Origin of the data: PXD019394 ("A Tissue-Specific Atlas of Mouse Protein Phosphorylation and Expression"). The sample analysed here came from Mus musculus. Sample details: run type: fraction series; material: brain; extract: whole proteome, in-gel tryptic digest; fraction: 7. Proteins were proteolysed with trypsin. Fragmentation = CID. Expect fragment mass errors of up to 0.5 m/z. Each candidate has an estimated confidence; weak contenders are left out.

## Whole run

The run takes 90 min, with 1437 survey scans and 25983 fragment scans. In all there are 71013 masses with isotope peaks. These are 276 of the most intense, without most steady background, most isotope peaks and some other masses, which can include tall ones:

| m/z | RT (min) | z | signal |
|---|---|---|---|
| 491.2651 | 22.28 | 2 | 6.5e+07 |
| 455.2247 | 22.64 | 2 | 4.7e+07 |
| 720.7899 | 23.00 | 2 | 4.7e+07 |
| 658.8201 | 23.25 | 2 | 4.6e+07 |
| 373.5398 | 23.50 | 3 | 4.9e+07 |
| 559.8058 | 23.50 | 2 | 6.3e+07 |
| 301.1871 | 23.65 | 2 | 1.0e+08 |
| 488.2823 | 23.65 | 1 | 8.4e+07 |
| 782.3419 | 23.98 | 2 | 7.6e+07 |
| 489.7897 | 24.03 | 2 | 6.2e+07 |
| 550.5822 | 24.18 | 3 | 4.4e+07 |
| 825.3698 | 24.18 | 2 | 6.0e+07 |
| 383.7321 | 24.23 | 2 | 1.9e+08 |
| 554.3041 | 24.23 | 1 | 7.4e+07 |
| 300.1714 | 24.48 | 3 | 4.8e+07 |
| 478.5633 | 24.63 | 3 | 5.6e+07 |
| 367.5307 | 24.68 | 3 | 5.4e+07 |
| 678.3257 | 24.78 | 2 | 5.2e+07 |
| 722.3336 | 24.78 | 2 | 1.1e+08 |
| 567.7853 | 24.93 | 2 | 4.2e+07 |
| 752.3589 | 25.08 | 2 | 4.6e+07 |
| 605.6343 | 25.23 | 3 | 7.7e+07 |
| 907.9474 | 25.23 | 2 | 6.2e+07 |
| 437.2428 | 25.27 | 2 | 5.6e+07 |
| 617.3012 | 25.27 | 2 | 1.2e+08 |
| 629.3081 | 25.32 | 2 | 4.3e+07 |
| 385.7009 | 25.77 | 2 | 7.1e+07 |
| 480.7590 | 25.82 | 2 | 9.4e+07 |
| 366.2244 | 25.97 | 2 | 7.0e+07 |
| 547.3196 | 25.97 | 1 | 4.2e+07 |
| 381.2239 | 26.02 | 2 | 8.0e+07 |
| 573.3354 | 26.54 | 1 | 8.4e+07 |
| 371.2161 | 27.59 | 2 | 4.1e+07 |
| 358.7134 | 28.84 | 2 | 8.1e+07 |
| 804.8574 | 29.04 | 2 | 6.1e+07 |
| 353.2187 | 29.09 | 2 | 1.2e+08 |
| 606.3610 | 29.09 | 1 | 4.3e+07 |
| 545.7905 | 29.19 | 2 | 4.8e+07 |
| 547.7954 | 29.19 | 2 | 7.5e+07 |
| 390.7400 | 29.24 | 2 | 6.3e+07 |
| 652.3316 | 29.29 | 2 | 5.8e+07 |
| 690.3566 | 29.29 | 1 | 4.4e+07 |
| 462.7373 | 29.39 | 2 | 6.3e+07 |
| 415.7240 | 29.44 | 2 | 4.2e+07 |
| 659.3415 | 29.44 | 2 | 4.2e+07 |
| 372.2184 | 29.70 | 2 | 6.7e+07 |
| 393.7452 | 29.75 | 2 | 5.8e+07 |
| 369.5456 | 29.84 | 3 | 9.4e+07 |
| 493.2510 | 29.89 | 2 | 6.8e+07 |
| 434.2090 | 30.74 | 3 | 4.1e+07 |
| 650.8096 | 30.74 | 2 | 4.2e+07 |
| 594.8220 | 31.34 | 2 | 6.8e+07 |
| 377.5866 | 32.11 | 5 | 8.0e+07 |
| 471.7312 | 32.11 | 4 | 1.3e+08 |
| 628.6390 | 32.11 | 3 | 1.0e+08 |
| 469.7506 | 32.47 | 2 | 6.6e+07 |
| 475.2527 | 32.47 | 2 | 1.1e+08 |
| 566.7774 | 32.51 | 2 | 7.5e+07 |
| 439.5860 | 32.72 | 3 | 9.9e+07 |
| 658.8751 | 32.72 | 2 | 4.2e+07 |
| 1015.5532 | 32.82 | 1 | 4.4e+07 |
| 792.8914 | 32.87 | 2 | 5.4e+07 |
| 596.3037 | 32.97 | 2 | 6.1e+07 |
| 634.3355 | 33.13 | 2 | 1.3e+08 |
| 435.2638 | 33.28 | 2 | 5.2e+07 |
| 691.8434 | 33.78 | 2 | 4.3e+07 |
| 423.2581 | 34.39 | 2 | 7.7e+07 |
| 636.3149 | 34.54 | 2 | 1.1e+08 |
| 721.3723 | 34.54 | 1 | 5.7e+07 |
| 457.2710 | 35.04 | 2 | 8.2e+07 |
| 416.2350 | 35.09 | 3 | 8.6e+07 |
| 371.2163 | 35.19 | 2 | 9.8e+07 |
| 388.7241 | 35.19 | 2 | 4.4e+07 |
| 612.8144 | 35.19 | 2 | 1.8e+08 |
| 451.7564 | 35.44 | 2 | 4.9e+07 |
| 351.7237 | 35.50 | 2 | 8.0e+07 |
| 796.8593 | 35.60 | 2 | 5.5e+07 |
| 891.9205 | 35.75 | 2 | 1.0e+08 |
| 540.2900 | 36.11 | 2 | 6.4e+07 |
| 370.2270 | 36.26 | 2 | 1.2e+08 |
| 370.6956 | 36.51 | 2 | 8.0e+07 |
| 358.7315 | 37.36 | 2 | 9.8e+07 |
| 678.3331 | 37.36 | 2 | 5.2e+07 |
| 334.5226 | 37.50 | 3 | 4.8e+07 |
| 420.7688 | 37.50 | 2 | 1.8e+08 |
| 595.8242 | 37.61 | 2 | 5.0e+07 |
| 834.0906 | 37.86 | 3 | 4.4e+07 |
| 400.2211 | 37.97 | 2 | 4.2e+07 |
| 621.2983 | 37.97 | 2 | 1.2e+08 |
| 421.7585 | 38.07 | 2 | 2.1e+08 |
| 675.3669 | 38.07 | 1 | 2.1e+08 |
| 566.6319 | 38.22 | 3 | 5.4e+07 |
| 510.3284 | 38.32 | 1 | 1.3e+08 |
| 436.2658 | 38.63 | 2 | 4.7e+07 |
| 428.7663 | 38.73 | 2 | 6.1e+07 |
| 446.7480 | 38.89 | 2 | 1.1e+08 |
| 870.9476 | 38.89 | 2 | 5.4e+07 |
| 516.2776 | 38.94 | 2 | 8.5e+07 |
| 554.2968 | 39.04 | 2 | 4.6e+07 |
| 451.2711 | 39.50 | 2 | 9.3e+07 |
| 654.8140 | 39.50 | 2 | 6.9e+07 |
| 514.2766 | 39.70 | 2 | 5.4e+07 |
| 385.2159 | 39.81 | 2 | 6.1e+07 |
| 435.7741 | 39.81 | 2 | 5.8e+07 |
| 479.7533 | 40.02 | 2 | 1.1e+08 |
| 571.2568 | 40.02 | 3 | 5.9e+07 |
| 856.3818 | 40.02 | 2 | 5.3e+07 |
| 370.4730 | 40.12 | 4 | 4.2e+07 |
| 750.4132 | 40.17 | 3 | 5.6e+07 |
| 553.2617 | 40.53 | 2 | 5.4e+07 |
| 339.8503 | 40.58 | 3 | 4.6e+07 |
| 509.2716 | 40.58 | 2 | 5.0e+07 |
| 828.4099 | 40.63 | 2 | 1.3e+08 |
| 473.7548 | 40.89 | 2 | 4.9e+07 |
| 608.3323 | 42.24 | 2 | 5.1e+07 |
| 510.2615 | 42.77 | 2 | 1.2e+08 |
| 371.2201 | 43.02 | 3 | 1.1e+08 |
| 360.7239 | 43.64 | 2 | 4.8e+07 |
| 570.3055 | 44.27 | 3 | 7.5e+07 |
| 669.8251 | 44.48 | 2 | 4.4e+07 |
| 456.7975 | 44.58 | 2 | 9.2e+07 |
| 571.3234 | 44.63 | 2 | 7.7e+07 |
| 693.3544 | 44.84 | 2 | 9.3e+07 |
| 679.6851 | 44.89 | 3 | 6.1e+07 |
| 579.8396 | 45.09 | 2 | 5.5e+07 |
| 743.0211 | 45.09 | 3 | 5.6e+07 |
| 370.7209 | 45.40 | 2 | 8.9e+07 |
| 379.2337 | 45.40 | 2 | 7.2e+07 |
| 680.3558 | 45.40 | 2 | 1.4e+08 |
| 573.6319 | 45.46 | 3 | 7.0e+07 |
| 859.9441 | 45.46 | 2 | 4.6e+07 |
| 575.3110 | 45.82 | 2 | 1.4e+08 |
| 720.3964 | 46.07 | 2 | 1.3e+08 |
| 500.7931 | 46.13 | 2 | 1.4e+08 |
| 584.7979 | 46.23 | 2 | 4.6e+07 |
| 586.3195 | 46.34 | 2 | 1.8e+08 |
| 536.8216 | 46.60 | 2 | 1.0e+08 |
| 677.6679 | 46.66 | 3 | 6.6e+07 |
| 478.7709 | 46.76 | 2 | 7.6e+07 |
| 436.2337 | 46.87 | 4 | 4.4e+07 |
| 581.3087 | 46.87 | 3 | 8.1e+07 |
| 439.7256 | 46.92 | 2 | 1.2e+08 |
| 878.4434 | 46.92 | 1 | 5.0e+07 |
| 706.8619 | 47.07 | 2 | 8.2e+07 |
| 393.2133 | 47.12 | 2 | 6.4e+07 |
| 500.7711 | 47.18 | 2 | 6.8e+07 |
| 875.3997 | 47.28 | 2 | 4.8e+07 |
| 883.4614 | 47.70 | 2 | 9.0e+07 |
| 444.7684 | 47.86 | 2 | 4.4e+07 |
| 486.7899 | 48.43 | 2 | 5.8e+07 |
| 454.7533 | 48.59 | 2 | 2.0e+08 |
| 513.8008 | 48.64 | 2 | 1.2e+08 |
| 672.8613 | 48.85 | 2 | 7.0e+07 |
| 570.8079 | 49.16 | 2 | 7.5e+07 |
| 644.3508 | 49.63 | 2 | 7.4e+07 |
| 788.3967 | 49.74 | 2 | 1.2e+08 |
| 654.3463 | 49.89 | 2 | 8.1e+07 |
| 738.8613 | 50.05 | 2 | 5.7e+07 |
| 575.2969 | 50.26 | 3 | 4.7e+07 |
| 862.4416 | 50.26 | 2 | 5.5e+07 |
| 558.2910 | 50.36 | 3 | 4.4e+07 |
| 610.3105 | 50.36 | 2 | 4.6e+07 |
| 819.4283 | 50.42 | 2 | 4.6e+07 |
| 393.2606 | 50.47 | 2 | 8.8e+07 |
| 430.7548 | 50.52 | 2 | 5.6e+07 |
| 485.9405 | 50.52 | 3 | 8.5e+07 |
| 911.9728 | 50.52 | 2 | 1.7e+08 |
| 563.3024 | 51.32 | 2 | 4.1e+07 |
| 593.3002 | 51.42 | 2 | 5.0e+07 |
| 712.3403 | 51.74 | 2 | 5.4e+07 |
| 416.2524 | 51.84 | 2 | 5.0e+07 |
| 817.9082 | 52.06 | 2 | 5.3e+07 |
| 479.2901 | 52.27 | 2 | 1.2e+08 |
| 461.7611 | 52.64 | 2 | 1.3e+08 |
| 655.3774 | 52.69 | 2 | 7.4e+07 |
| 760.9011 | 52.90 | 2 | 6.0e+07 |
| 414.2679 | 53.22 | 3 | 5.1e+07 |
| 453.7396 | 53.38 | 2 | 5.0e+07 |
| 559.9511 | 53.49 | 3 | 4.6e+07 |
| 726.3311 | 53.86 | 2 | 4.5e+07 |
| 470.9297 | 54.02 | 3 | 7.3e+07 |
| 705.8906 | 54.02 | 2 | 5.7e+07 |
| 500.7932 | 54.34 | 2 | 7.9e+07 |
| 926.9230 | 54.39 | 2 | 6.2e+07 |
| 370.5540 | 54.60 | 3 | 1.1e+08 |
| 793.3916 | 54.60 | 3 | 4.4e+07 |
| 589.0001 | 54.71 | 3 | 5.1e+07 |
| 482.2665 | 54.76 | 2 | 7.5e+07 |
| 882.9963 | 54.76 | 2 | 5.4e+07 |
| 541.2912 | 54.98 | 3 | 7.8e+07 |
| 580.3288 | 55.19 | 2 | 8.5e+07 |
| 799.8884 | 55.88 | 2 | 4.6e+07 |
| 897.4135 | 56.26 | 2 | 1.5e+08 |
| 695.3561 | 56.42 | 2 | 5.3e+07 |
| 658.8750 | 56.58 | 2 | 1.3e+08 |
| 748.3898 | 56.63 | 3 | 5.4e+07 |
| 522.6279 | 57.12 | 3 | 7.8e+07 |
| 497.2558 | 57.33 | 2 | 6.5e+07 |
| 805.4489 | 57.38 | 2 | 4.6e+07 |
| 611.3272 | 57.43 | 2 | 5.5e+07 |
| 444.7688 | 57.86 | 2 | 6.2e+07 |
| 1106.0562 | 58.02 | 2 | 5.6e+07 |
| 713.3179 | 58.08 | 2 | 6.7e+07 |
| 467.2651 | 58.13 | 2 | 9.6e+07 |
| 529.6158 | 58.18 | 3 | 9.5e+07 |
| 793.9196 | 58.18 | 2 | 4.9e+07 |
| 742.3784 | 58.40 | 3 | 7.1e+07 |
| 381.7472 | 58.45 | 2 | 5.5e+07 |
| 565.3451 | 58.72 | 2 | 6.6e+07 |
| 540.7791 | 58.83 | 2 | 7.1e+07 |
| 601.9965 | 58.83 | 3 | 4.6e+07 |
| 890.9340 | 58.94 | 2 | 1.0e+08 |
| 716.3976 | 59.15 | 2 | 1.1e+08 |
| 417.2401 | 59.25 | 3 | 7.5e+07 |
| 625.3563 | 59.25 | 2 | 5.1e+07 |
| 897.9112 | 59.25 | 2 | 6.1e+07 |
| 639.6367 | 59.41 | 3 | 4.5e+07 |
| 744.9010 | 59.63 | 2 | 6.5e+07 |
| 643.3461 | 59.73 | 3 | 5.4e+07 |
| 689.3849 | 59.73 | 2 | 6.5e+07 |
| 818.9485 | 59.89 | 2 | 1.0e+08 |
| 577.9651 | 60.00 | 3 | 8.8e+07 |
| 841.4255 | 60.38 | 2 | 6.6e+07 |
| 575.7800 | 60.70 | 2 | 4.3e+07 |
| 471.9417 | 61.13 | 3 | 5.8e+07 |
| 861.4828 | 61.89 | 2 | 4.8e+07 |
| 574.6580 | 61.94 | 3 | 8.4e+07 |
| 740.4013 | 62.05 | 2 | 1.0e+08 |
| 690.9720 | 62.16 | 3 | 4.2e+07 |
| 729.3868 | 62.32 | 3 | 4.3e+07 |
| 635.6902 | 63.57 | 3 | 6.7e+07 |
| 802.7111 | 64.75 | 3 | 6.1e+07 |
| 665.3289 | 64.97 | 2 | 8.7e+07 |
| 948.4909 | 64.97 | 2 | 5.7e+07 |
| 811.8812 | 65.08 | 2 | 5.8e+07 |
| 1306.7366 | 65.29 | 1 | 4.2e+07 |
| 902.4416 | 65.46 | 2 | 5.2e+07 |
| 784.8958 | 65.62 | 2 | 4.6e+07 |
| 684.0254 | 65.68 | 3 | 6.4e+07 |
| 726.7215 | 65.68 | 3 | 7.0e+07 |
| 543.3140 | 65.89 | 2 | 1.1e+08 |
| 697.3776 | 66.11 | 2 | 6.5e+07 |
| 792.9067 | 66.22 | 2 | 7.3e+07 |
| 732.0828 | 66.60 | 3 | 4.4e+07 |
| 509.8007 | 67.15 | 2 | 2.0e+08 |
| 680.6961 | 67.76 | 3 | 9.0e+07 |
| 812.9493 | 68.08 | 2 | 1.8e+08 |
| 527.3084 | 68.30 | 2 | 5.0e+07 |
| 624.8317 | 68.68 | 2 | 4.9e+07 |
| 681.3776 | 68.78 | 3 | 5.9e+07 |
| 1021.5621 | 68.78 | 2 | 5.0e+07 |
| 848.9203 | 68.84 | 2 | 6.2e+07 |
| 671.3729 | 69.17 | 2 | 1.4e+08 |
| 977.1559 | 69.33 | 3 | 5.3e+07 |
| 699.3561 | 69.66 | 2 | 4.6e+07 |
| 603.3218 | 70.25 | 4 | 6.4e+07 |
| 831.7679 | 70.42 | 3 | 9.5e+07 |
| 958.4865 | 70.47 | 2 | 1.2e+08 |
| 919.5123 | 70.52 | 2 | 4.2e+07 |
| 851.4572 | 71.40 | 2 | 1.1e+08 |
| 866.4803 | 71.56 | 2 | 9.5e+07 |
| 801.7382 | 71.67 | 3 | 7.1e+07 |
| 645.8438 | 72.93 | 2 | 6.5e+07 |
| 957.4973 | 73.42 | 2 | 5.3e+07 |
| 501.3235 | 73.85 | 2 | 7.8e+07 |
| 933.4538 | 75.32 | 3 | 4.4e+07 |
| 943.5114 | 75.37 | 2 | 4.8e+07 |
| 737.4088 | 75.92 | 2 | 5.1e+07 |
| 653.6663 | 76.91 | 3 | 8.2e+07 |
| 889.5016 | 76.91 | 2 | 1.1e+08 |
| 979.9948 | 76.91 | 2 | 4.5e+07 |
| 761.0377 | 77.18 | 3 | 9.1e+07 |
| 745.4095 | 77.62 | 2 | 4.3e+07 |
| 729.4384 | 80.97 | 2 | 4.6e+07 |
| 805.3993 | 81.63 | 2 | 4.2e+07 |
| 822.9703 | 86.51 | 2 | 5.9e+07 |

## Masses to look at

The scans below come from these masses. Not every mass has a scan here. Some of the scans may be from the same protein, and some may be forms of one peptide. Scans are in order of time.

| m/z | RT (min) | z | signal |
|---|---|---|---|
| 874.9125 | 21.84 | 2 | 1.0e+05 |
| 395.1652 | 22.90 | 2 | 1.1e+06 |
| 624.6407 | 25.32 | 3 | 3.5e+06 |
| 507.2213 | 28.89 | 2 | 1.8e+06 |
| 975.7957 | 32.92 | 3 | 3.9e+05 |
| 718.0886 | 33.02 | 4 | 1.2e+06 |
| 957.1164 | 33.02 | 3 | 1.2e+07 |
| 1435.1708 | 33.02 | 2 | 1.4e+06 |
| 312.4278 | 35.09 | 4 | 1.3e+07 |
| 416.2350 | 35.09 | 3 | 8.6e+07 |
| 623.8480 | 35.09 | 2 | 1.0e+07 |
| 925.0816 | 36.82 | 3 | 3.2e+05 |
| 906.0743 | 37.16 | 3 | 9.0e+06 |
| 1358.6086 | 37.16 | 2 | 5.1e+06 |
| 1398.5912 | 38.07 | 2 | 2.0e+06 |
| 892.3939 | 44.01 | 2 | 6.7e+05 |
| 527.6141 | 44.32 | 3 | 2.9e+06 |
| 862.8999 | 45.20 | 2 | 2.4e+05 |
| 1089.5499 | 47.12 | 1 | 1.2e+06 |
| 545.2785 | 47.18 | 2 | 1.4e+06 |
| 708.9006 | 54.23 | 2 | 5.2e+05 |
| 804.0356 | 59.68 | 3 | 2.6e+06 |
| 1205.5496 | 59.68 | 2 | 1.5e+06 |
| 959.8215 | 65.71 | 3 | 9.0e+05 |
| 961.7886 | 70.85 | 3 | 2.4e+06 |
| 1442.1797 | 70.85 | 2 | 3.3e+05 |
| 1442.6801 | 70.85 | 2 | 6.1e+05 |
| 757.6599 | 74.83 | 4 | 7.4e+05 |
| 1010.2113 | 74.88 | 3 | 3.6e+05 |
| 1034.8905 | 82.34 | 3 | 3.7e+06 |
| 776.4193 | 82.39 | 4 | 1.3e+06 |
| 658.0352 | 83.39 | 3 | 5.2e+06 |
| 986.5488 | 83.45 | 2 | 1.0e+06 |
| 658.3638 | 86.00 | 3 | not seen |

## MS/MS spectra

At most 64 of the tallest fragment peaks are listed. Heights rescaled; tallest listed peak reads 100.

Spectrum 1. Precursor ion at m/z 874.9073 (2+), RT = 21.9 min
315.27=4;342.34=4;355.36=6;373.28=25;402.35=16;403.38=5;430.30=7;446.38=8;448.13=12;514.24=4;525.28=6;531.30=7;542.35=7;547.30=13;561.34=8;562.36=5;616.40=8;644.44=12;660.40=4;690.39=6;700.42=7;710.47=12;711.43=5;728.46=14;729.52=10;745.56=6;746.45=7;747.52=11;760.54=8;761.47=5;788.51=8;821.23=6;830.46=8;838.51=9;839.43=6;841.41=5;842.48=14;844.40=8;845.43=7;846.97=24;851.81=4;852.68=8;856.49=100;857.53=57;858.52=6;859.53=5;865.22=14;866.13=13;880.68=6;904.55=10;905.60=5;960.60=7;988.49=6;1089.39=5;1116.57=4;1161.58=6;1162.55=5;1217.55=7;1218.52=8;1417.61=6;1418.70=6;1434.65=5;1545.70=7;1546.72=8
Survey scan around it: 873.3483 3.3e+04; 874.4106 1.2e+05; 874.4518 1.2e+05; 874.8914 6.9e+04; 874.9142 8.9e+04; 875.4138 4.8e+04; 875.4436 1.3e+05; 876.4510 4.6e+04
Ranking: not identified

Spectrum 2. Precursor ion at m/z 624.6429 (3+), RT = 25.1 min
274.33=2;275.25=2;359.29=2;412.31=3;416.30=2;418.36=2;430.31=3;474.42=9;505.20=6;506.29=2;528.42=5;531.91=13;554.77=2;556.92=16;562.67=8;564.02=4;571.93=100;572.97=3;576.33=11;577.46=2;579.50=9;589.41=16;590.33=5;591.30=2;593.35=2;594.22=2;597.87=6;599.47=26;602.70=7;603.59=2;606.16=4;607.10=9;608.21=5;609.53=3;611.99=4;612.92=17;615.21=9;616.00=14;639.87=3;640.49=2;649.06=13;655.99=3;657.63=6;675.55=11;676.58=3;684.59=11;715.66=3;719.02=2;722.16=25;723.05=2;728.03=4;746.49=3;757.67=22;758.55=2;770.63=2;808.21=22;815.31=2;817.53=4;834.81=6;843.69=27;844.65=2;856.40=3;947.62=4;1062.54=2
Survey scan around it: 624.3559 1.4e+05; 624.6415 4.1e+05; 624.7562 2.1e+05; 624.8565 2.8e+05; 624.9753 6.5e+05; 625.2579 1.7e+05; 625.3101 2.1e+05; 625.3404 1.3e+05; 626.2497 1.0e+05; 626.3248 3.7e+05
Ranking: {"GEATAERPGE[Carbamidomethyl]AAVASSPSK": "leaning", "GEATAE[Carbamidomethyl]RPGEAAVASSPSK": "doubtful"}
Source protein: Myristoylated alanine-rich C-kinase substrate (Marcks, P26645), if the peptide is right
Peak identities (top candidate):
843.69 y17^2
599.47 b12^2
722.16 y14^2
808.21 y16^2
757.67 y15^2
649.06 b13^2
675.55 y7 or b14-H2O^2
576.33 y6
684.59 b14^2
579.50 y12^2
505.20 y5
528.42 b10^2
728.03 b15^2
564.02 b11^2
817.53 y9
746.49 y8
430.31 b5
359.29 b4
418.36 y4
577.46 y6+i
506.29 y5+i

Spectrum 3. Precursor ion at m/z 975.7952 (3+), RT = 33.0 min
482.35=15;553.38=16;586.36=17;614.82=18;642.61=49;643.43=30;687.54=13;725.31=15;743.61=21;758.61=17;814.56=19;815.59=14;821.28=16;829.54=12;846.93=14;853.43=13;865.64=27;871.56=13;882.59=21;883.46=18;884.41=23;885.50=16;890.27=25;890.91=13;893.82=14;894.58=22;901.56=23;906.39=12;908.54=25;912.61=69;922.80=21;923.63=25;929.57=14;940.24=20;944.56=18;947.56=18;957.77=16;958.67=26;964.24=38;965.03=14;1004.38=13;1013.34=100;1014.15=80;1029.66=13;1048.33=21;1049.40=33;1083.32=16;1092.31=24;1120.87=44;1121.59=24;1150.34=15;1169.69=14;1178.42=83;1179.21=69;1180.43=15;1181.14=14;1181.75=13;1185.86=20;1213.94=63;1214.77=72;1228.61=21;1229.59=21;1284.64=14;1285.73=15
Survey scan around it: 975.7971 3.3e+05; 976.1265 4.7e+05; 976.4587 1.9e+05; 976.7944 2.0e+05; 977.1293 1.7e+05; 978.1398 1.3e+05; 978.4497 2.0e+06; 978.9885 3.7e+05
Ranking: {"EELQANGSAPAAD[Carbamidomethyl]KEEPASGSAATPAAAEK": "doubtful", "EELQANGSAPAADKEE[Carbamidomethyl]PASGSAATPAAAEK": "doubtful", "EELQANGSAPAADKE[Carbamidomethyl]EPASGSAATPAAAEK": "doubtful", "EELQANGSAPAADK[Carbamidomethyl]EEPASGSAATPAAAEK": "doubtful"}
Source protein: Myristoylated alanine-rich C-kinase substrate (Marcks, P26645), if the peptide is right
Peak identities (top candidate):
1013.34 y21^2
1178.42 y25^2
1213.94 y26^2
1120.87 y24^2
1049.40 y22^2 or b21^2
1228.61 y14
1229.59 y14+i
586.36 y6
725.31 b7-NH3
929.57 y19^2
687.54 y7
829.54 y9 or b8

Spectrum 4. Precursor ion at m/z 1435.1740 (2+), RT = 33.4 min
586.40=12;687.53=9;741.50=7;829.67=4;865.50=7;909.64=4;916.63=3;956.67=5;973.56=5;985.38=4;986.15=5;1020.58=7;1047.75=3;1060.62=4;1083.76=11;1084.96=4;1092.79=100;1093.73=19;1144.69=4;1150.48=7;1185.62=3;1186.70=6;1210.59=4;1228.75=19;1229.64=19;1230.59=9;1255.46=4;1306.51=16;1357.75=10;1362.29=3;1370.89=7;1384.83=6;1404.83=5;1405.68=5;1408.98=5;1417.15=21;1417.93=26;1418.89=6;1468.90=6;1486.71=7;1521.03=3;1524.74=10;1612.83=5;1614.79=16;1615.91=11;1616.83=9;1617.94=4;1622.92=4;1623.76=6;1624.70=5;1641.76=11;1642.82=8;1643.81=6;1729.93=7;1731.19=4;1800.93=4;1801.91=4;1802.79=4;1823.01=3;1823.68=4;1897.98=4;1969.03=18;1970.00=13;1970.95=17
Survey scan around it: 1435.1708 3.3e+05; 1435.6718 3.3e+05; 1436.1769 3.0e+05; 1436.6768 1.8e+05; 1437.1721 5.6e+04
Ranking: {"EELQAN[Deamidated]GSAPAADKEEPASGSAATPAAAEK": "confident"}
Source protein: Myristoylated alanine-rich C-kinase substrate (Marcks, P26645)
Peak identities:
1092.79 y24^2
1228.75 y14
1969.03 y21
1614.79 y17
1306.51 y28^2
1970.00 y21+i
586.40 y6
1083.76 y24-H2O^2 or b23-NH3^2
1615.91 y17+i
1641.76 b16
1357.75 y15
687.53 y7
1642.82 b16+i
1020.58 y22^2
1486.71 y16
741.50 y8-NH3
1729.93 y18
865.50 y18^2
1370.89 y29^2
1623.76 b16-H2O
1468.90 y16-H2O
973.56 y11
1801.91 y19+i
1800.93 y19
1210.59 y14-H2O
1060.62 y12
916.63 y10
1185.62 y26^2

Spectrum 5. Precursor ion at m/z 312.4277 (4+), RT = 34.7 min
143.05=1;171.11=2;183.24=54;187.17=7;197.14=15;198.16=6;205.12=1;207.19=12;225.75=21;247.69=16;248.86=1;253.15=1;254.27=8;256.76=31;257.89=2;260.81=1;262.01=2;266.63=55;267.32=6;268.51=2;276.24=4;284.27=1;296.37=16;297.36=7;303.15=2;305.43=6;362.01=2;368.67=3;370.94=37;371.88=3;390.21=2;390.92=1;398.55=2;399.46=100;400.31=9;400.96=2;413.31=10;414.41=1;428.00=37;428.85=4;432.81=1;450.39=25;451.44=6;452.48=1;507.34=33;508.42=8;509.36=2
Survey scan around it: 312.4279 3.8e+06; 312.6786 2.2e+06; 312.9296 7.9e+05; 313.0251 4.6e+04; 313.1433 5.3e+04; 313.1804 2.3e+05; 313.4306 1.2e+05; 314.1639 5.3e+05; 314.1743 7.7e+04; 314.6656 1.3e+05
Ranking: {"RILEDLGFQR": "confident"}
Source protein: Melanoregulin (Mreg, Q6NVG5)
Peak identities:
399.46 b7^2
370.94 b6^2
507.34 y4
256.76 b4^2
450.39 y3
225.75 y3^2
254.27 y4^2
508.42 y4+i
451.44 y3+i

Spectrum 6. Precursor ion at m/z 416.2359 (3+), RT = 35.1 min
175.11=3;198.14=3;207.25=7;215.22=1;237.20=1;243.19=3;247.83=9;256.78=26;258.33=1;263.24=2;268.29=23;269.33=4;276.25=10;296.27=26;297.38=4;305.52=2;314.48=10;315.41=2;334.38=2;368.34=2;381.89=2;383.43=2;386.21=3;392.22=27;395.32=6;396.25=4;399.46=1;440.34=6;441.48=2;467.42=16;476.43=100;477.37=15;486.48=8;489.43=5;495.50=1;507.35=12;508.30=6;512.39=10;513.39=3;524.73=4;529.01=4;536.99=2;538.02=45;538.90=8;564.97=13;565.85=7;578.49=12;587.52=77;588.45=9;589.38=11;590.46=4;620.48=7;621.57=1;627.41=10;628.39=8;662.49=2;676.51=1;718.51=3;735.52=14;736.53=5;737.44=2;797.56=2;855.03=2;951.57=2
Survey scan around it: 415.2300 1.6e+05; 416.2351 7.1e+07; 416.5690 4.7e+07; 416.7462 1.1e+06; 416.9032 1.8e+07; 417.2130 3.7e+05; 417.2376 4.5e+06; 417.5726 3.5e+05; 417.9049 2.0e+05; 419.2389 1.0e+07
Ranking: {"RILEDLGFQR": "fairly confident"}
Source protein: Melanoregulin (Mreg, Q6NVG5)
Peak identities:
256.78 b4^2
735.52 y6
507.35 y4
627.41 b5
512.39 b4
314.48 b5^2
620.48 y5
736.53 y6+i
175.11 y1
513.39 b4+i
368.34 y6^2
383.43 b3
797.56 b7
621.57 y5+i

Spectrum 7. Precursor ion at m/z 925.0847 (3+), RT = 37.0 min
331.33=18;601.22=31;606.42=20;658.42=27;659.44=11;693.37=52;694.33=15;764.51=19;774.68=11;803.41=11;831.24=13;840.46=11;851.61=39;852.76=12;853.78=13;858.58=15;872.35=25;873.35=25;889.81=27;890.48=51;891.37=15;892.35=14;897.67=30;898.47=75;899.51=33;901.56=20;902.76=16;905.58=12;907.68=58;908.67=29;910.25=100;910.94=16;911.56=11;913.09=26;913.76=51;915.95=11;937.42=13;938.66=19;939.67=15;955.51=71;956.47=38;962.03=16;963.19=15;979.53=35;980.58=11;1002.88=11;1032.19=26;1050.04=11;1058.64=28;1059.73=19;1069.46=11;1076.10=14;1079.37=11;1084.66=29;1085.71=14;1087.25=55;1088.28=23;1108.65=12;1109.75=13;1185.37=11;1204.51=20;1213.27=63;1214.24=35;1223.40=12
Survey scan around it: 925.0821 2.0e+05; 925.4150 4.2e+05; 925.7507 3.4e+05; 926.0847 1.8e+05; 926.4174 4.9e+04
Ranking: none found

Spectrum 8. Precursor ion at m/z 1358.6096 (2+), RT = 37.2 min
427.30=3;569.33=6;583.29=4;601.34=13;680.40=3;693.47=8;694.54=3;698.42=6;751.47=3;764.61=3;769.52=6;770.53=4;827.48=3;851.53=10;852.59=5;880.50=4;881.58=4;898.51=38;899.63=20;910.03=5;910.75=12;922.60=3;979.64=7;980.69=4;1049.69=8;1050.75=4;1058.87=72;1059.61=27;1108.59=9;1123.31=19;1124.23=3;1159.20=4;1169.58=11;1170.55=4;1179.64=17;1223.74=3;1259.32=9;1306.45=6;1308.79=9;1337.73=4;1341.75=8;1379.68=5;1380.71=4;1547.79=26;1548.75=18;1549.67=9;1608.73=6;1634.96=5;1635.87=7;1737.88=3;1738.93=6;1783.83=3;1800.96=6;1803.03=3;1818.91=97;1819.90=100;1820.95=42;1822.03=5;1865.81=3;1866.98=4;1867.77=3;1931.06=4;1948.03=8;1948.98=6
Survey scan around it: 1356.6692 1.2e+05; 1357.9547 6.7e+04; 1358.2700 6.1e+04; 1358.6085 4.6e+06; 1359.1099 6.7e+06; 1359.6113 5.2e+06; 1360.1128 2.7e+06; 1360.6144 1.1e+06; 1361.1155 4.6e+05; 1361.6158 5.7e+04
Ranking: {"EAAEAEPAEPSSPAAEAEGASASSTSSPK": "confident"}
Source protein: Myristoylated alanine-rich C-kinase substrate (Marcks, P26645)
Peak identities:
1819.90 y20+i
1818.91 y20
1058.87 y23^2
898.51 b9
1547.79 y17
899.63 b9+i
1123.31 y24^2
1548.75 y17+i
1179.64 y13
601.34 b6
1169.58 b12
851.53 y9
1108.59 y12
1308.79 y14
1049.69 y23-H2O^2
1948.03 y21
693.47 y7
979.64 y11
769.52 b8
1948.98 y21+i
698.42 b7
1800.96 y20-H2O
1608.73 b17
852.59 y9+i
1379.68 y15
1634.96 y18
910.03 y20^2
1866.98 b20+i
583.29 b6-H2O
980.69 y11+i
1337.73 b14
880.50 b9-H2O
1170.55 b12+i
1931.06 y21-NH3
1737.88 b18
922.60 y10
1865.81 b20
694.54 y7+i
751.47 b8-H2O
764.61 y8
680.40 b7-H2O

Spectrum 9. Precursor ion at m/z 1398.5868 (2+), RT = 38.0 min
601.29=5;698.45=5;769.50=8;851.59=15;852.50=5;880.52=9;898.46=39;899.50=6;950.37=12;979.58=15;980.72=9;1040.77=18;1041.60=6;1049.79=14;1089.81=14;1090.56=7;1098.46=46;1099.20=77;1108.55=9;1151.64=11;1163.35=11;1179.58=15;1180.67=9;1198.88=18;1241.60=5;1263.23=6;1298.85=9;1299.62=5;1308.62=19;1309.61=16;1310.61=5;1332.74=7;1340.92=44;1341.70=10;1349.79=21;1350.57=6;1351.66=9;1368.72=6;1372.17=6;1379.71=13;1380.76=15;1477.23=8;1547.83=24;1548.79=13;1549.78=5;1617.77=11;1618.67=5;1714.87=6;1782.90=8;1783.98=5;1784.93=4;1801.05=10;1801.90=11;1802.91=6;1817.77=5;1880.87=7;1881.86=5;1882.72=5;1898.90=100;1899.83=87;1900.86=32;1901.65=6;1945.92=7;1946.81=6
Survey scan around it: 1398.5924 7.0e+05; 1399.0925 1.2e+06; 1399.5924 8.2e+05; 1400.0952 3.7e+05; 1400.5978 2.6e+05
Against scan 8, the neutral mass is about 79.95 Da heavier. Shared peaks include that scan's b9, y9, y11, y12, y13, y14, y15 and y17. Moved by the same mass, divided by the ion's charge: scan 8's b18 to 1817.77, b20 to 1945.92, y18 to 1714.87, y20 to 1898.90, y20^2 to 950.37.
Ranking: {"EAAEAEPAEPSS[Phospho]PAAEAEGASASSTSSPK": "leaning", "EAAEAEPAEPS[Phospho]SPAAEAEGASASSTSSPK": "doubtful"}
Source protein: Myristoylated alanine-rich C-kinase substrate (Marcks, P26645)
Peak identities (top candidate):
1898.90 y20
1899.83 y20+i
1098.46 y23^2
898.46 b9
1547.83 y17
1349.79 parent-H3PO4^2
1308.62 y14
1198.88 y25^2
1309.61 y14+i
851.59 y9
979.58 y11
1179.58 y13
1089.81 y23-H2O^2
1379.71 y15
1548.79 y17+i
950.37 y20^2
1163.35 y24^2
1617.77 b16
1151.64 b12-H3PO4
1801.05 y20-H3PO4
1108.55 y12
980.72 y11+i
880.52 b9-H2O
1180.67 y13+i
1298.85 y27^2
769.50 b8
1090.56 y12-H2O
1945.92 b20
1880.87 y20-H2O
1263.23 y26^2
1946.81 b20+i
899.50 b9+i
1714.87 y18
698.45 b7
1618.67 b16+i
601.29 b6
1817.77 b18

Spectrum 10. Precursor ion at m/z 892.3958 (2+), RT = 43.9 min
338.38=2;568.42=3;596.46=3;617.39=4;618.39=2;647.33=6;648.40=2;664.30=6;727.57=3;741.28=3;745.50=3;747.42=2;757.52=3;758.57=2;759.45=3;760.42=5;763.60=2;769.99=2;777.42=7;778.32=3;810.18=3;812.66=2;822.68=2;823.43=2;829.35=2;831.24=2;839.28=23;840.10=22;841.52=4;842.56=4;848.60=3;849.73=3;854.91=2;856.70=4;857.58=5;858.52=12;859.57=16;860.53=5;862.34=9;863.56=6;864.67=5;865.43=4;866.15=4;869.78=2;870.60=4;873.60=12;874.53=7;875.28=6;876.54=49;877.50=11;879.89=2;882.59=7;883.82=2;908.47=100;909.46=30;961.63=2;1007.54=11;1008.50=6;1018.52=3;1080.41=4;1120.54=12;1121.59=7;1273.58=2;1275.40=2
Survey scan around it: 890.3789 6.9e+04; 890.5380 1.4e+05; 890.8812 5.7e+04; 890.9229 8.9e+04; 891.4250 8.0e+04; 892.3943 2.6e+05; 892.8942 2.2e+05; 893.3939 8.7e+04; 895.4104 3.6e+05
Ranking: {"SSEM[Oxidation]NVLVPQDDDYR": "confident"}
Source protein: Adenylyl cyclase-associated protein 2 (Cap2, Q9CYT6)
Peak identities:
908.47 y7
876.54 b8
909.46 y7+i
859.57 b8-NH3
1120.54 y9
858.52 b8-H2O
877.50 b8+i
1007.54 y8
1121.59 y9+i
777.42 b7
1008.50 y8+i
664.30 b6
647.33 b6-NH3
760.42 b7-NH3
860.53 b8-NH3+i
759.45 b7-H2O
778.32 b7+i
568.42 y4
648.40 b6-NH3+i

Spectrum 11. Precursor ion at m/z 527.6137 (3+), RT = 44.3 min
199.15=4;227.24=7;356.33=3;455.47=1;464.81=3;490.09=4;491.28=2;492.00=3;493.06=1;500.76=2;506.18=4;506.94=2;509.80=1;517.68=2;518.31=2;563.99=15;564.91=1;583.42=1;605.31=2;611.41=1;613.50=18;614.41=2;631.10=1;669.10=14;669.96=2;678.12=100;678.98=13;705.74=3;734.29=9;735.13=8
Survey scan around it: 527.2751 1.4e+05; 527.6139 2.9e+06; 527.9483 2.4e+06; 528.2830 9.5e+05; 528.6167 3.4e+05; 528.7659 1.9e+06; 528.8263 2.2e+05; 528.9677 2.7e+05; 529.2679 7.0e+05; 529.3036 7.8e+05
Ranking: {"ILEVN[Deamidated]GVNVEGATHK": "leaning", "ILEVNGVN[Deamidated]VEGATHK": "doubtful"}
Source protein: Sorting nexin-27 (Snx27, Q3UHD6)
Peak identities (top candidate):
678.12 y13^2
613.50 y12^2
563.99 y11^2
669.10 y13-H2O^2
734.29 y14^2
227.24 b2
199.15 a2
506.18 y10^2
490.09 y14^3
356.33 b3

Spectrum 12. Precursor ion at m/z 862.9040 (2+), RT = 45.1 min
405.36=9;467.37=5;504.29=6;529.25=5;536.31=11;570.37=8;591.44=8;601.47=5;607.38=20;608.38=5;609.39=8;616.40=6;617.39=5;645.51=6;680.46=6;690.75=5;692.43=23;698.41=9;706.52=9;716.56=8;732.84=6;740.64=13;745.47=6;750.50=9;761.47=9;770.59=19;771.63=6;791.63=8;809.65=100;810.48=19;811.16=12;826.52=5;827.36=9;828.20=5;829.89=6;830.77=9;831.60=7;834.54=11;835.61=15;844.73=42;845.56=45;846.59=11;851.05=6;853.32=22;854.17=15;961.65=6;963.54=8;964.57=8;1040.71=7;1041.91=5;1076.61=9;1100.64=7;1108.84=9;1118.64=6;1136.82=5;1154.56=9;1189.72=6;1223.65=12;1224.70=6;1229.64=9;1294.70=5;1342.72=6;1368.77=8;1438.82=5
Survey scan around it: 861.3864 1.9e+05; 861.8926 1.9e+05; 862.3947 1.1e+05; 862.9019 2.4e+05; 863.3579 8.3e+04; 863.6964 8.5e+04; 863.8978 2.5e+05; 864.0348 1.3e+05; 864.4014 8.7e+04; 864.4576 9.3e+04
Ranking: {"ANTGSAM[Oxidation]LEQVAMTER": "confident"}
Source protein: Synapsin-3 (Syn3, Q8JZP2)
Peak identities:
607.38 y5
770.59 y14^2
1223.65 y10
834.54 y7
536.31 y4
706.52 y6
1076.61 y9
405.36 y3
761.47 y14-H2O^2
827.36 y15^2
963.54 y8
1100.64 b11-H2O
1189.72 b12
1118.64 b11
745.47 b8-NH3
1224.70 y10+i
1294.70 y11
1438.82 y13
608.38 y5+i

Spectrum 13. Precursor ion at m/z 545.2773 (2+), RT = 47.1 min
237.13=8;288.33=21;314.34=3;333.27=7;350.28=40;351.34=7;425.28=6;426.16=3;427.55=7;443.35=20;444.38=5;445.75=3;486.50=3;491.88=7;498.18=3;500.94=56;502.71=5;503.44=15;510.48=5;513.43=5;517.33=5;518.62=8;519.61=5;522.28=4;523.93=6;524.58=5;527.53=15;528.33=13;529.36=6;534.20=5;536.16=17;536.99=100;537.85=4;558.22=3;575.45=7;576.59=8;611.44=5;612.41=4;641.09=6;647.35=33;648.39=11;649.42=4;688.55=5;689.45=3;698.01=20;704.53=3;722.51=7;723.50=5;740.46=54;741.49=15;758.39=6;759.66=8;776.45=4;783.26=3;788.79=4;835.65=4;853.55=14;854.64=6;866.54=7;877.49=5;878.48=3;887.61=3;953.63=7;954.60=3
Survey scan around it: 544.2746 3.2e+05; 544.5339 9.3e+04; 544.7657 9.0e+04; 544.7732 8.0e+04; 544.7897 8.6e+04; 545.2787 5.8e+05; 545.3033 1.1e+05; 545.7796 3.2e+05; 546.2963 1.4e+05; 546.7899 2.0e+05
Ranking: {"LVTEPAEIM[Oxidation]A": "confident"}
Source protein: Adenylyl cyclase-associated protein 2 (Cap2, Q9CYT6)
Peak identities:
740.46 b7
350.28 y3
647.35 y6
443.35 b4
536.16 parent-H2O^2
741.49 b7+i
853.55 b8
648.39 y6+i
237.13 y2
351.34 y3+i
722.51 b7-H2O
854.64 b8+i
758.39 y7-H2O
425.28 b4-H2O
444.38 b4+i
611.44 b6
877.49 y8
776.45 y7
522.28 b5-H2O
314.34 b3
878.48 y8+i

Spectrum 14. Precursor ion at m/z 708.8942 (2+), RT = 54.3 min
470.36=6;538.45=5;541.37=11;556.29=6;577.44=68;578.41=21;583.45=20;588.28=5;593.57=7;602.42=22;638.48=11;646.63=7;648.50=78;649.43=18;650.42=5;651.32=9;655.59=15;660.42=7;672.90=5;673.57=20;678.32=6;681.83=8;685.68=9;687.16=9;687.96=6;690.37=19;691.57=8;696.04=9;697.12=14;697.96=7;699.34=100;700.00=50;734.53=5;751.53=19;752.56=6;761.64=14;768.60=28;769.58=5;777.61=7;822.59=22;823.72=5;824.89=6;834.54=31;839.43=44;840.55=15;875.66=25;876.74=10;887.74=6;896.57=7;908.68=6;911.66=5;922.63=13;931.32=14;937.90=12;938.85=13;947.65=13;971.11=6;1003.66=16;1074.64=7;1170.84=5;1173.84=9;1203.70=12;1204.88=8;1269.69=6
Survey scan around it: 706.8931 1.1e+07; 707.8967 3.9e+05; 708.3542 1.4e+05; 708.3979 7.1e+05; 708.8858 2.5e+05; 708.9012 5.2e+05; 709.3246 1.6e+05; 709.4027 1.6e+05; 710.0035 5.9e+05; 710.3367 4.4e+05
Ranking: {"LVEAQNIAPSFVK with an M+1 precursor": "fairly confident"}
Source protein: ATP-dependent zinc metalloprotease YME1L1 (Yme1l1, O88967)
Peak identities:
699.34 parent-H2O^2
648.50 y6
577.44 y5
839.43 b8
768.60 b7
875.66 y8
602.42 y11^2
822.59 b8-NH3
578.41 y5+i
751.53 b7-NH3
649.43 y6+i
1003.66 y9
840.55 b8+i
655.59 b6
761.64 y7
1203.70 y11
541.37 b5
638.48 b6-NH3
876.74 y8+i
1204.88 y11+i
1074.64 y10
752.56 b7-NH3+i
908.68 a9
1269.69 b12
823.72 b8-NH3+i
1170.84 b11
769.58 b7+i

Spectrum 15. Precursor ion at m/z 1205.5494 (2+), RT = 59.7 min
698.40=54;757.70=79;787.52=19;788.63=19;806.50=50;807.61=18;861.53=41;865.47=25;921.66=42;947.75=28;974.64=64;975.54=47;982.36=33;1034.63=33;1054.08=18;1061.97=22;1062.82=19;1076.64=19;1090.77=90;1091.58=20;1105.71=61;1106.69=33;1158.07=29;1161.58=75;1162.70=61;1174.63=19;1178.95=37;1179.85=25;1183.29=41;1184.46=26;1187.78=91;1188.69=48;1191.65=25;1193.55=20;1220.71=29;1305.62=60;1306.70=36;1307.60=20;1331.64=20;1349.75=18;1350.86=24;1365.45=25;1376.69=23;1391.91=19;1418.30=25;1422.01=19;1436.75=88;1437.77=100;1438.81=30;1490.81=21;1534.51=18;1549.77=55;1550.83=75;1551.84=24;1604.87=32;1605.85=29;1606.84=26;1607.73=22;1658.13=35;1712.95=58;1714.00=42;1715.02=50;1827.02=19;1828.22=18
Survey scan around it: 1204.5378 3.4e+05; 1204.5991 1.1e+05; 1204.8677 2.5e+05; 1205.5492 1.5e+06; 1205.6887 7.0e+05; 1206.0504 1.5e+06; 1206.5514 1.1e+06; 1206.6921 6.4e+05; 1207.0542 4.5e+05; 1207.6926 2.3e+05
Ranking: {"TEGC[Carbamidomethyl]HLYLSEDALDC[Carbamidomethyl]EIVSAK": "confident"}
Source protein: Adenylyl cyclase-associated protein 2 (Cap2, Q9CYT6)
Peak identities:
1090.77 y19^2
1436.75 y13
974.64 b8
1105.71 y10
1305.62 b11
1712.95 y15
1549.77 y14
698.40 b6
806.50 y7
975.54 b8+i
1714.00 y15+i
921.66 y8
861.53 b7
1306.70 b11+i
982.36 y17^2
1034.63 y9
1106.69 y10+i
1604.87 b14
1605.85 b14+i
1220.71 y11
947.75 b16^2
1376.69 b12
1331.64 y12-H2O
807.61 y7+i
1349.75 y12

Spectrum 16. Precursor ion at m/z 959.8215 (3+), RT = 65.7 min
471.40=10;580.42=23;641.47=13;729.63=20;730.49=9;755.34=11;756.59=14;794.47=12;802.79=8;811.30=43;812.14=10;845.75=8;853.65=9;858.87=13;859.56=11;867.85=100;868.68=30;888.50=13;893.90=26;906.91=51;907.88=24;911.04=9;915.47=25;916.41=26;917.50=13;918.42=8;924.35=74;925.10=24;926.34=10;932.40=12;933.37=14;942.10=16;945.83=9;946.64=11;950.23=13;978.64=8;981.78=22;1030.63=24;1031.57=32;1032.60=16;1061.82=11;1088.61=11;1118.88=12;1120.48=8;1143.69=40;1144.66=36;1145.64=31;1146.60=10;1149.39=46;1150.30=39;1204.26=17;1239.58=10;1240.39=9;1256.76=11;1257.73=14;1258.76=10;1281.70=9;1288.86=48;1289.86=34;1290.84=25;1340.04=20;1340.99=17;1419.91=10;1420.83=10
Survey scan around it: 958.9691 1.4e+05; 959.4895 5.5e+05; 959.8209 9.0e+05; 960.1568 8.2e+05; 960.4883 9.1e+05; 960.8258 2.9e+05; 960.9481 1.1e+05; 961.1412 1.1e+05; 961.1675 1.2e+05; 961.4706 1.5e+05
Ranking: {"TPPQRPPPQ[Deamidated]GC[Carbamidomethyl]LQYILDC[Carbamidomethyl]NGIAVGPK": "doubtful", "TPPQRPPPQGC[Carbamidomethyl]LQYILDC[Carbamidomethyl]N[Deamidated]GIAVGPK": "doubtful", "TPPQRPPPQGC[Carbamidomethyl]LQ[Deamidated]YILDC[Carbamidomethyl]NGIAVGPK": "doubtful", "TPPQ[Deamidated]RPPPQGC[Carbamidomethyl]LQYILDC[Carbamidomethyl]NGIAVGPK": "doubtful"}
Source protein: Isoform IIb of Synapsin-2 (Syn2, Q64332-2)
Peak identities (top candidate):
867.85 b15^2
924.35 b16^2
1149.39 y21^2
811.30 b14^2
1143.69 y11
1144.66 y11+i
915.47 y9
1030.63 y10
580.42 b5
1204.26 b21^2
756.59 b7-H2O
641.47 y7
1256.76 y12
755.34 y8
1239.58 b22^2 or y12-NH3
1419.91 y13
471.40 y5
1420.83 y13+i
911.04 y16^2

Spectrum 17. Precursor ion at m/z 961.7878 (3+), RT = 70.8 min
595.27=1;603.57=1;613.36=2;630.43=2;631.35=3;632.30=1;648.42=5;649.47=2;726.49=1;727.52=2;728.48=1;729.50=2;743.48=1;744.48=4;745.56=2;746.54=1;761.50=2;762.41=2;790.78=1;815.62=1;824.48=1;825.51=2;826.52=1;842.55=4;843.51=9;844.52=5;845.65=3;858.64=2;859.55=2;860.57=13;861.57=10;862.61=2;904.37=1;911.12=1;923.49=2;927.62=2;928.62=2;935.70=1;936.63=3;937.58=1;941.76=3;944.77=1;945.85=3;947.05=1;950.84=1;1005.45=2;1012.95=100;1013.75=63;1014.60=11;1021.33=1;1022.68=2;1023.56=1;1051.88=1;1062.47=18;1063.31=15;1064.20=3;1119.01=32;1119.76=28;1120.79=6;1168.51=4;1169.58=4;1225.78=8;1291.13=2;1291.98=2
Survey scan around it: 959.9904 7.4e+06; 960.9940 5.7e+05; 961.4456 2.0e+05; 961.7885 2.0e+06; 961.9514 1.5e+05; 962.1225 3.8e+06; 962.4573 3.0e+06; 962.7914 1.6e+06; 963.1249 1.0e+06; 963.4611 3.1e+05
Ranking: {"SSEMNVLVPQDDDYREFPIPEQFK": "fairly confident"}
Source protein: Adenylyl cyclase-associated protein 2 (Cap2, Q9CYT6)
Peak identities:
1012.95 y16^2
1119.01 y18^2 or b19^2
1062.47 y17^2 or b18^2
860.57 b8
843.51 b8-NH3
844.52 b8-NH3+i
1168.51 y19^2
858.64 y7

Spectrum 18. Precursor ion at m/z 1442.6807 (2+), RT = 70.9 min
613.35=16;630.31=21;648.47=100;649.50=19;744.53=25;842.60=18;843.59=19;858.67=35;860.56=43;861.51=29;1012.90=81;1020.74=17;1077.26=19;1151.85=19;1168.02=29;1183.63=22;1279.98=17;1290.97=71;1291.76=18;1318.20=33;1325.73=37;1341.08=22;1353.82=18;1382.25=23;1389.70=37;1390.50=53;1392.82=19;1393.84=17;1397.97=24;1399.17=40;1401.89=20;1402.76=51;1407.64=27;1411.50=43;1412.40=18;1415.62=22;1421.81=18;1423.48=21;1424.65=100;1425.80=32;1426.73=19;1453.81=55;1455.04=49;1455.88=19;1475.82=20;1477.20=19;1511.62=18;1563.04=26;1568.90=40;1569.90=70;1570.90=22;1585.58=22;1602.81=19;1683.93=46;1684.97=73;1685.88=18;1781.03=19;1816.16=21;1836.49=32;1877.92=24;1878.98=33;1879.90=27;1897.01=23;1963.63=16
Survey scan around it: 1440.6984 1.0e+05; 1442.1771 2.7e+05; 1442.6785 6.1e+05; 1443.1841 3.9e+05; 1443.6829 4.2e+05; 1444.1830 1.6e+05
Ranking: {"SSEMN[Deamidated]VLVPQDDDYREFPIPEQFK": "leaning", "SSEMNVLVPQDDDYREFPIPEQFK with an M+1 precursor": "doubtful"}
Source protein: Adenylyl cyclase-associated protein 2 (Cap2, Q9CYT6)
Peak identities (top candidate):
648.47 y5
1012.90 y16^2
1290.97 y10 or y21^2
1453.81 y11
1683.93 y13
1399.17 y23^2
1568.90 y12
858.67 y7
861.51 b8
744.53 y6-NH3 or b7-H2O
1183.63 b11-H2O
1781.03 y14-H2O
843.59 b8-H2O
842.60 y13^2

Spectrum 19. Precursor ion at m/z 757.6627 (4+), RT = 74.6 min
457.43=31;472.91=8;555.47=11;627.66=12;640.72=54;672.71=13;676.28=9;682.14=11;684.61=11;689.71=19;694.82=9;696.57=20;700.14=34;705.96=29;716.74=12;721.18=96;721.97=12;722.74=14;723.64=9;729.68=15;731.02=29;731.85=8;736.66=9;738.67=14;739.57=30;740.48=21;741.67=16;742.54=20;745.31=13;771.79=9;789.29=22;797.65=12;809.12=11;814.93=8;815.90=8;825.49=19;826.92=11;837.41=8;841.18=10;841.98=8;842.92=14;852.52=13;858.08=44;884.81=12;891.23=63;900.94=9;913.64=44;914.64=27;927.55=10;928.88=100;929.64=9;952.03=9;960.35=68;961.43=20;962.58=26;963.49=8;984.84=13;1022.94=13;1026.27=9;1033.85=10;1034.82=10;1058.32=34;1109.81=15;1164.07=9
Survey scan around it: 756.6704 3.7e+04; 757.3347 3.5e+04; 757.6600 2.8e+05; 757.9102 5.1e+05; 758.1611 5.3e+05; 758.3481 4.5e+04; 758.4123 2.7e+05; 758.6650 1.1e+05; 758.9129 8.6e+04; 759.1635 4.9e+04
Ranking: {"FPLVEQTFFPNHKPM[Oxidation]LTAPNFPVVIK": "confident"}
Source protein: Synapsin-3 (Syn3, Q8JZP2)
Peak identities:
928.88 y24^3
960.35 y17^2
891.23 y23^3
640.72 y17^3
858.08 y22^3
913.64 y8
1058.32 b18^2
457.43 b4
914.64 y8+i
962.58 b8
696.57 b6-H2O
729.68 b12^2
1109.81 b9
984.84 y9
1022.94 b17^2
555.47 y5
1033.85 y18^2
963.49 b8+i

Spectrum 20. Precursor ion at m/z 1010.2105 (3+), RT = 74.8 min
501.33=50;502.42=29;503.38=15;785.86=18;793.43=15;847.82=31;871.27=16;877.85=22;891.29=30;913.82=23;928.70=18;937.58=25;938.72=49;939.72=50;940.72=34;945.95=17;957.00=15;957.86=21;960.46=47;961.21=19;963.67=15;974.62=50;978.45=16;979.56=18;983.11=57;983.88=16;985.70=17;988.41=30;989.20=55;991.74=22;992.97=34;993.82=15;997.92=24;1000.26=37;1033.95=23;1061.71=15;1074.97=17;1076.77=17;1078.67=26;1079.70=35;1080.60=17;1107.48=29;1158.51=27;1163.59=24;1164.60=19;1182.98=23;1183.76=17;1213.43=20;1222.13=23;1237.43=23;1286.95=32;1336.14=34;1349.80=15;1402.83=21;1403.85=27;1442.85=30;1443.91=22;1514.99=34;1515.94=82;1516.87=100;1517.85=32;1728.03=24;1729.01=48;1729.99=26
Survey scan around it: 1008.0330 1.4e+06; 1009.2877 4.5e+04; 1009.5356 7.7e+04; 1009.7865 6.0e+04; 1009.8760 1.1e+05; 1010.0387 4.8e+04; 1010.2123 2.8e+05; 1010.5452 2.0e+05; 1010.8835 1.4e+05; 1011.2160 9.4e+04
Ranking: {"FPLVEQTFFPNHKPM[Oxidation]LTAPN[Deamidated]FPVVIK": "doubtful", "FPLVEQTFFPN[Deamidated]HKPM[Oxidation]LTAPNFPVVIK": "doubtful"}
Source protein: Synapsin-3 (Syn3, Q8JZP2), if the peptide is right
Peak identities (top candidate):
960.46 y17^2
1336.14 y23^2 or b23^2
1286.95 y22^2
891.29 y23^3
1107.48 y19^2
1158.51 y20^2
1237.43 b21^2
1033.95 y18^2
1222.13 y21^2
985.70 y9
793.43 b13^2

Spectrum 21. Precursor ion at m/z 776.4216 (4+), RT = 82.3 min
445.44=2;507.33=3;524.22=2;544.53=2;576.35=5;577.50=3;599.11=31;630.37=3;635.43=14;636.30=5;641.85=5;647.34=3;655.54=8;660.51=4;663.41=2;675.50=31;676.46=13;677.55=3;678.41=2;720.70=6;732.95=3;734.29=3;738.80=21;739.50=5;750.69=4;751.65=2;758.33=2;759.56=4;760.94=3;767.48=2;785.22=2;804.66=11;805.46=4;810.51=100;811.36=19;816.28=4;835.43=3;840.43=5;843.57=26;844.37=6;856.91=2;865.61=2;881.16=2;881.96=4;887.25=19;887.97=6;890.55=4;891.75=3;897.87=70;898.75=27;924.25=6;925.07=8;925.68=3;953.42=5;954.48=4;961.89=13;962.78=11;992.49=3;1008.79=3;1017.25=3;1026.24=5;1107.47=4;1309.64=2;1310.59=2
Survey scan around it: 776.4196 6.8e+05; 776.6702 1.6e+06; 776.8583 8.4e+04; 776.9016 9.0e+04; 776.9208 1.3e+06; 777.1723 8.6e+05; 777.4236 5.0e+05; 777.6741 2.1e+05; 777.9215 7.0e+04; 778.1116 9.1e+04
Ranking: {"AFLLMVSQYQQPQENEVAVLLKPISEK": "fairly confident"}
Source protein: Adenylyl cyclase-associated protein 2 (Cap2, Q9CYT6)
Peak identities:
810.51 y21^3
897.87 y16^2
675.50 b6
599.11 y11^2 or y16^3
843.57 y22^3
738.80 y19^3
887.25 y23^3
635.43 y17-H2O^3
676.46 b6+i
961.89 y17^2
576.35 b5
890.55 b8
891.75 b8+i
1310.59 b11+i
445.44 b4
1309.64 b11

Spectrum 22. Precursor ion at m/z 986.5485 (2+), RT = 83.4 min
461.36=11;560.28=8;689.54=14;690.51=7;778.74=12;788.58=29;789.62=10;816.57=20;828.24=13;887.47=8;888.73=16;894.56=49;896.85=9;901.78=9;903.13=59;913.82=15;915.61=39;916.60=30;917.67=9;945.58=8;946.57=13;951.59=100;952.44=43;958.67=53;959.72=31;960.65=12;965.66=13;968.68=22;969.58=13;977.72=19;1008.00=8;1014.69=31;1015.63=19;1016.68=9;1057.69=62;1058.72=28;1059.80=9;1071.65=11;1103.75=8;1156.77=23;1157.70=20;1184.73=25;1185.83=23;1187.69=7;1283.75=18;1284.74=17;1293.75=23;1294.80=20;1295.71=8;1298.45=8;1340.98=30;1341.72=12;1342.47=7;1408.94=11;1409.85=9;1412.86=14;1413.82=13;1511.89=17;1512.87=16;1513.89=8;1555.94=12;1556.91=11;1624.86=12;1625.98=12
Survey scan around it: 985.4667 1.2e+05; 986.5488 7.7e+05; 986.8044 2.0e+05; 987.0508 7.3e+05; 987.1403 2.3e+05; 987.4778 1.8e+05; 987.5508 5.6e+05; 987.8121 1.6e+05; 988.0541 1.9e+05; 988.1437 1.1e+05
Ranking: {"FGLVFDHVVGIVEVINSK": "confident"}
Source protein: Adenylyl cyclase-associated protein 2 (Cap2, Q9CYT6)
Peak identities:
1057.69 y10
958.67 y9
915.61 b8
1014.69 b9
959.72 y9+i
788.58 y7
1058.72 y10+i
1184.73 b11
1293.75 y12
1185.83 b11+i
1156.77 y11
816.57 b7
1157.70 y11+i
1294.80 y12+i
1015.63 b9+i
977.72 parent-H2O^2
1283.75 b12
1511.89 b14
1284.74 b12+i
1512.87 b14+i
689.54 y6
1412.86 b13
1413.82 b13+i
828.24 y15^2
1555.94 y14
1625.98 b15+i
778.74 y14^2
1624.86 b15
1071.65 b10
1556.91 y14+i
1408.94 y13
461.36 y4
789.62 y7+i
1409.85 y13+i
560.28 y5
887.47 a8
690.51 y6+i

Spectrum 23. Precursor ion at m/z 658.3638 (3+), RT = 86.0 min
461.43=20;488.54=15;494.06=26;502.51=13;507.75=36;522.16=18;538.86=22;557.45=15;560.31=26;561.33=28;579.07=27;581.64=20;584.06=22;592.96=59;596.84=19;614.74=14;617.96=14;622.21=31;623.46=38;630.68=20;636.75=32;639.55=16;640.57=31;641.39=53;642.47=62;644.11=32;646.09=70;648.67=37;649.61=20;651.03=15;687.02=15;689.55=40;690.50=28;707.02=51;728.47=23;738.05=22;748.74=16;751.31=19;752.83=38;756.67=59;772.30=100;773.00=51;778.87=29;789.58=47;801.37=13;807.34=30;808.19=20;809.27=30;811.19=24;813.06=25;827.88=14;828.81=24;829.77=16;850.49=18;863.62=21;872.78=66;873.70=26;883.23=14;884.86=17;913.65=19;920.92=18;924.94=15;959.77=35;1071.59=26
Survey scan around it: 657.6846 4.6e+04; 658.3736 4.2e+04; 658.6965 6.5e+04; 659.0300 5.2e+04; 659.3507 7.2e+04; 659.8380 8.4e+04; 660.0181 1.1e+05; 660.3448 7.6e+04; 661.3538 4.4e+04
Ranking: {"FGLVFDHVVGIVEVIN[Deamidated]SK": "fairly confident"}
Source protein: Adenylyl cyclase-associated protein 2 (Cap2, Q9CYT6)
Peak identities:
642.47 b12^2
592.96 b11^2
756.67 b14^2
707.02 b13^2
789.58 y7
507.75 b9^2
959.77 y9
561.33 y5
1071.59 b10
813.06 b15^2
828.81 y15^2
913.65 y17^2

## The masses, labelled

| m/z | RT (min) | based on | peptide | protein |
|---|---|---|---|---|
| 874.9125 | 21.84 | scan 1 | no label | - |
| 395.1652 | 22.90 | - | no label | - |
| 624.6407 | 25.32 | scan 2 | GEATAERPGE[Carbamidomethyl]AAVASSPSK (uncertain) | Marcks, if the peptide is right |
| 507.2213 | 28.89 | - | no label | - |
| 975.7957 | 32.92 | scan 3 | EELQANGSAPAAD[Carbamidomethyl]KEEPASGSAATPAAAEK (only a guess) | Marcks, if the peptide is right |
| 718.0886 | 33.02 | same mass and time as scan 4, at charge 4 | EELQAN[Deamidated]GSAPAADKEEPASGSAATPAAAEK | Marcks |
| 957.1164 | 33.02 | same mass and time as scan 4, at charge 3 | EELQAN[Deamidated]GSAPAADKEEPASGSAATPAAAEK | Marcks |
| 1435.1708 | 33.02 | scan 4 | EELQAN[Deamidated]GSAPAADKEEPASGSAATPAAAEK | Marcks |
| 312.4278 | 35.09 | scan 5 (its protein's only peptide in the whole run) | RILEDLGFQR | Mreg (rests on one peptide) |
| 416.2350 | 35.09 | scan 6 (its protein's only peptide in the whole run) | RILEDLGFQR | Mreg (rests on one peptide) |
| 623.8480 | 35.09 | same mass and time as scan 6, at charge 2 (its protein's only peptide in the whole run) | RILEDLGFQR | Mreg (rests on one peptide) |
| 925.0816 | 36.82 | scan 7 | no label | - |
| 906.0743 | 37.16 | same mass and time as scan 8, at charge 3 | EAAEAEPAEPSSPAAEAEGASASSTSSPK | Marcks |
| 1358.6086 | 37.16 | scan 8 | EAAEAEPAEPSSPAAEAEGASASSTSSPK | Marcks |
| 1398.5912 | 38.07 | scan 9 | EAAEAEPAEPSS[Phospho]PAAEAEGASASSTSSPK (site uncertain) | Marcks |
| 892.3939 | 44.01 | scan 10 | SSEM[Oxidation]NVLVPQDDDYR | Cap2 |
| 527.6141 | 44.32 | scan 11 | ILEVN[Deamidated]GVNVEGATHK (site uncertain) | Snx27 |
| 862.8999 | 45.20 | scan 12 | ANTGSAM[Oxidation]LEQVAMTER | Syn3 |
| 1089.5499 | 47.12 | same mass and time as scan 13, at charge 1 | LVTEPAEIM[Oxidation]A | Cap2 |
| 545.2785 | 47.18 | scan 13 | LVTEPAEIM[Oxidation]A | Cap2 |
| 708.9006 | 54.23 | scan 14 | LVEAQNIAPSFVK with an M+1 precursor | Yme1l1 |
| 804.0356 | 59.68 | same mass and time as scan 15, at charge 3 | TEGC[Carbamidomethyl]HLYLSEDALDC[Carbamidomethyl]EIVSAK | Cap2 |
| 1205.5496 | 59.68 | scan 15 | TEGC[Carbamidomethyl]HLYLSEDALDC[Carbamidomethyl]EIVSAK | Cap2 |
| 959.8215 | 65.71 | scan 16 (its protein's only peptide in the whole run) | TPPQRPPPQ[Deamidated]GC[Carbamidomethyl]LQYILDC[Carbamidomethyl]NGIAVGPK (site uncertain) | Syn2 (rests on one peptide) |
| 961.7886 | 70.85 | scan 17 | SSEMNVLVPQDDDYREFPIPEQFK | Cap2 |
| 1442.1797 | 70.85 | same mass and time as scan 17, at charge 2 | SSEMNVLVPQDDDYREFPIPEQFK | Cap2 |
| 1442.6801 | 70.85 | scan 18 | SSEMN[Deamidated]VLVPQDDDYREFPIPEQFK (uncertain) | Cap2 |
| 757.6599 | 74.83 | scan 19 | FPLVEQTFFPNHKPM[Oxidation]LTAPNFPVVIK | Syn3 |
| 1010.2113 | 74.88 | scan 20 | FPLVEQTFFPNHKPM[Oxidation]LTAPN[Deamidated]FPVVIK (only a guess) | Syn3, if the peptide is right |
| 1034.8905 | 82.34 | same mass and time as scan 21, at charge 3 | AFLLMVSQYQQPQENEVAVLLKPISEK | Cap2 |
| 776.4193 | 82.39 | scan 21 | AFLLMVSQYQQPQENEVAVLLKPISEK | Cap2 |
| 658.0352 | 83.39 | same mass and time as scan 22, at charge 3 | FGLVFDHVVGIVEVINSK | Cap2 |
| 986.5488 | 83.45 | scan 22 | FGLVFDHVVGIVEVINSK | Cap2 |
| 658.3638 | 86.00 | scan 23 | FGLVFDHVVGIVEVIN[Deamidated]SK | Cap2 |

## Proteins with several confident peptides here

- Scans 4, 8 and 9: 2 peptides of Myristoylated alanine-rich C-kinase substrate (Marcks, P26645). These scans cover residues 56-85 and 102-130 of its 309 residues. Scans 2 and 3 may belong here too.
- Scans 10, 13, 15, 17, 18, 21, 22 and 23: 6 peptides of Adenylyl cyclase-associated protein 2 (Cap2, Q9CYT6). These scans cover residues 87-113, 380-397, 415-459 and 467-476 of its 476 residues.
- Scans 12 and 19: 2 peptides of Synapsin-3 (Syn3, Q8JZP2). These scans cover residues 222-247 and 315-330 of its 579 residues. Scan 20 may belong here too.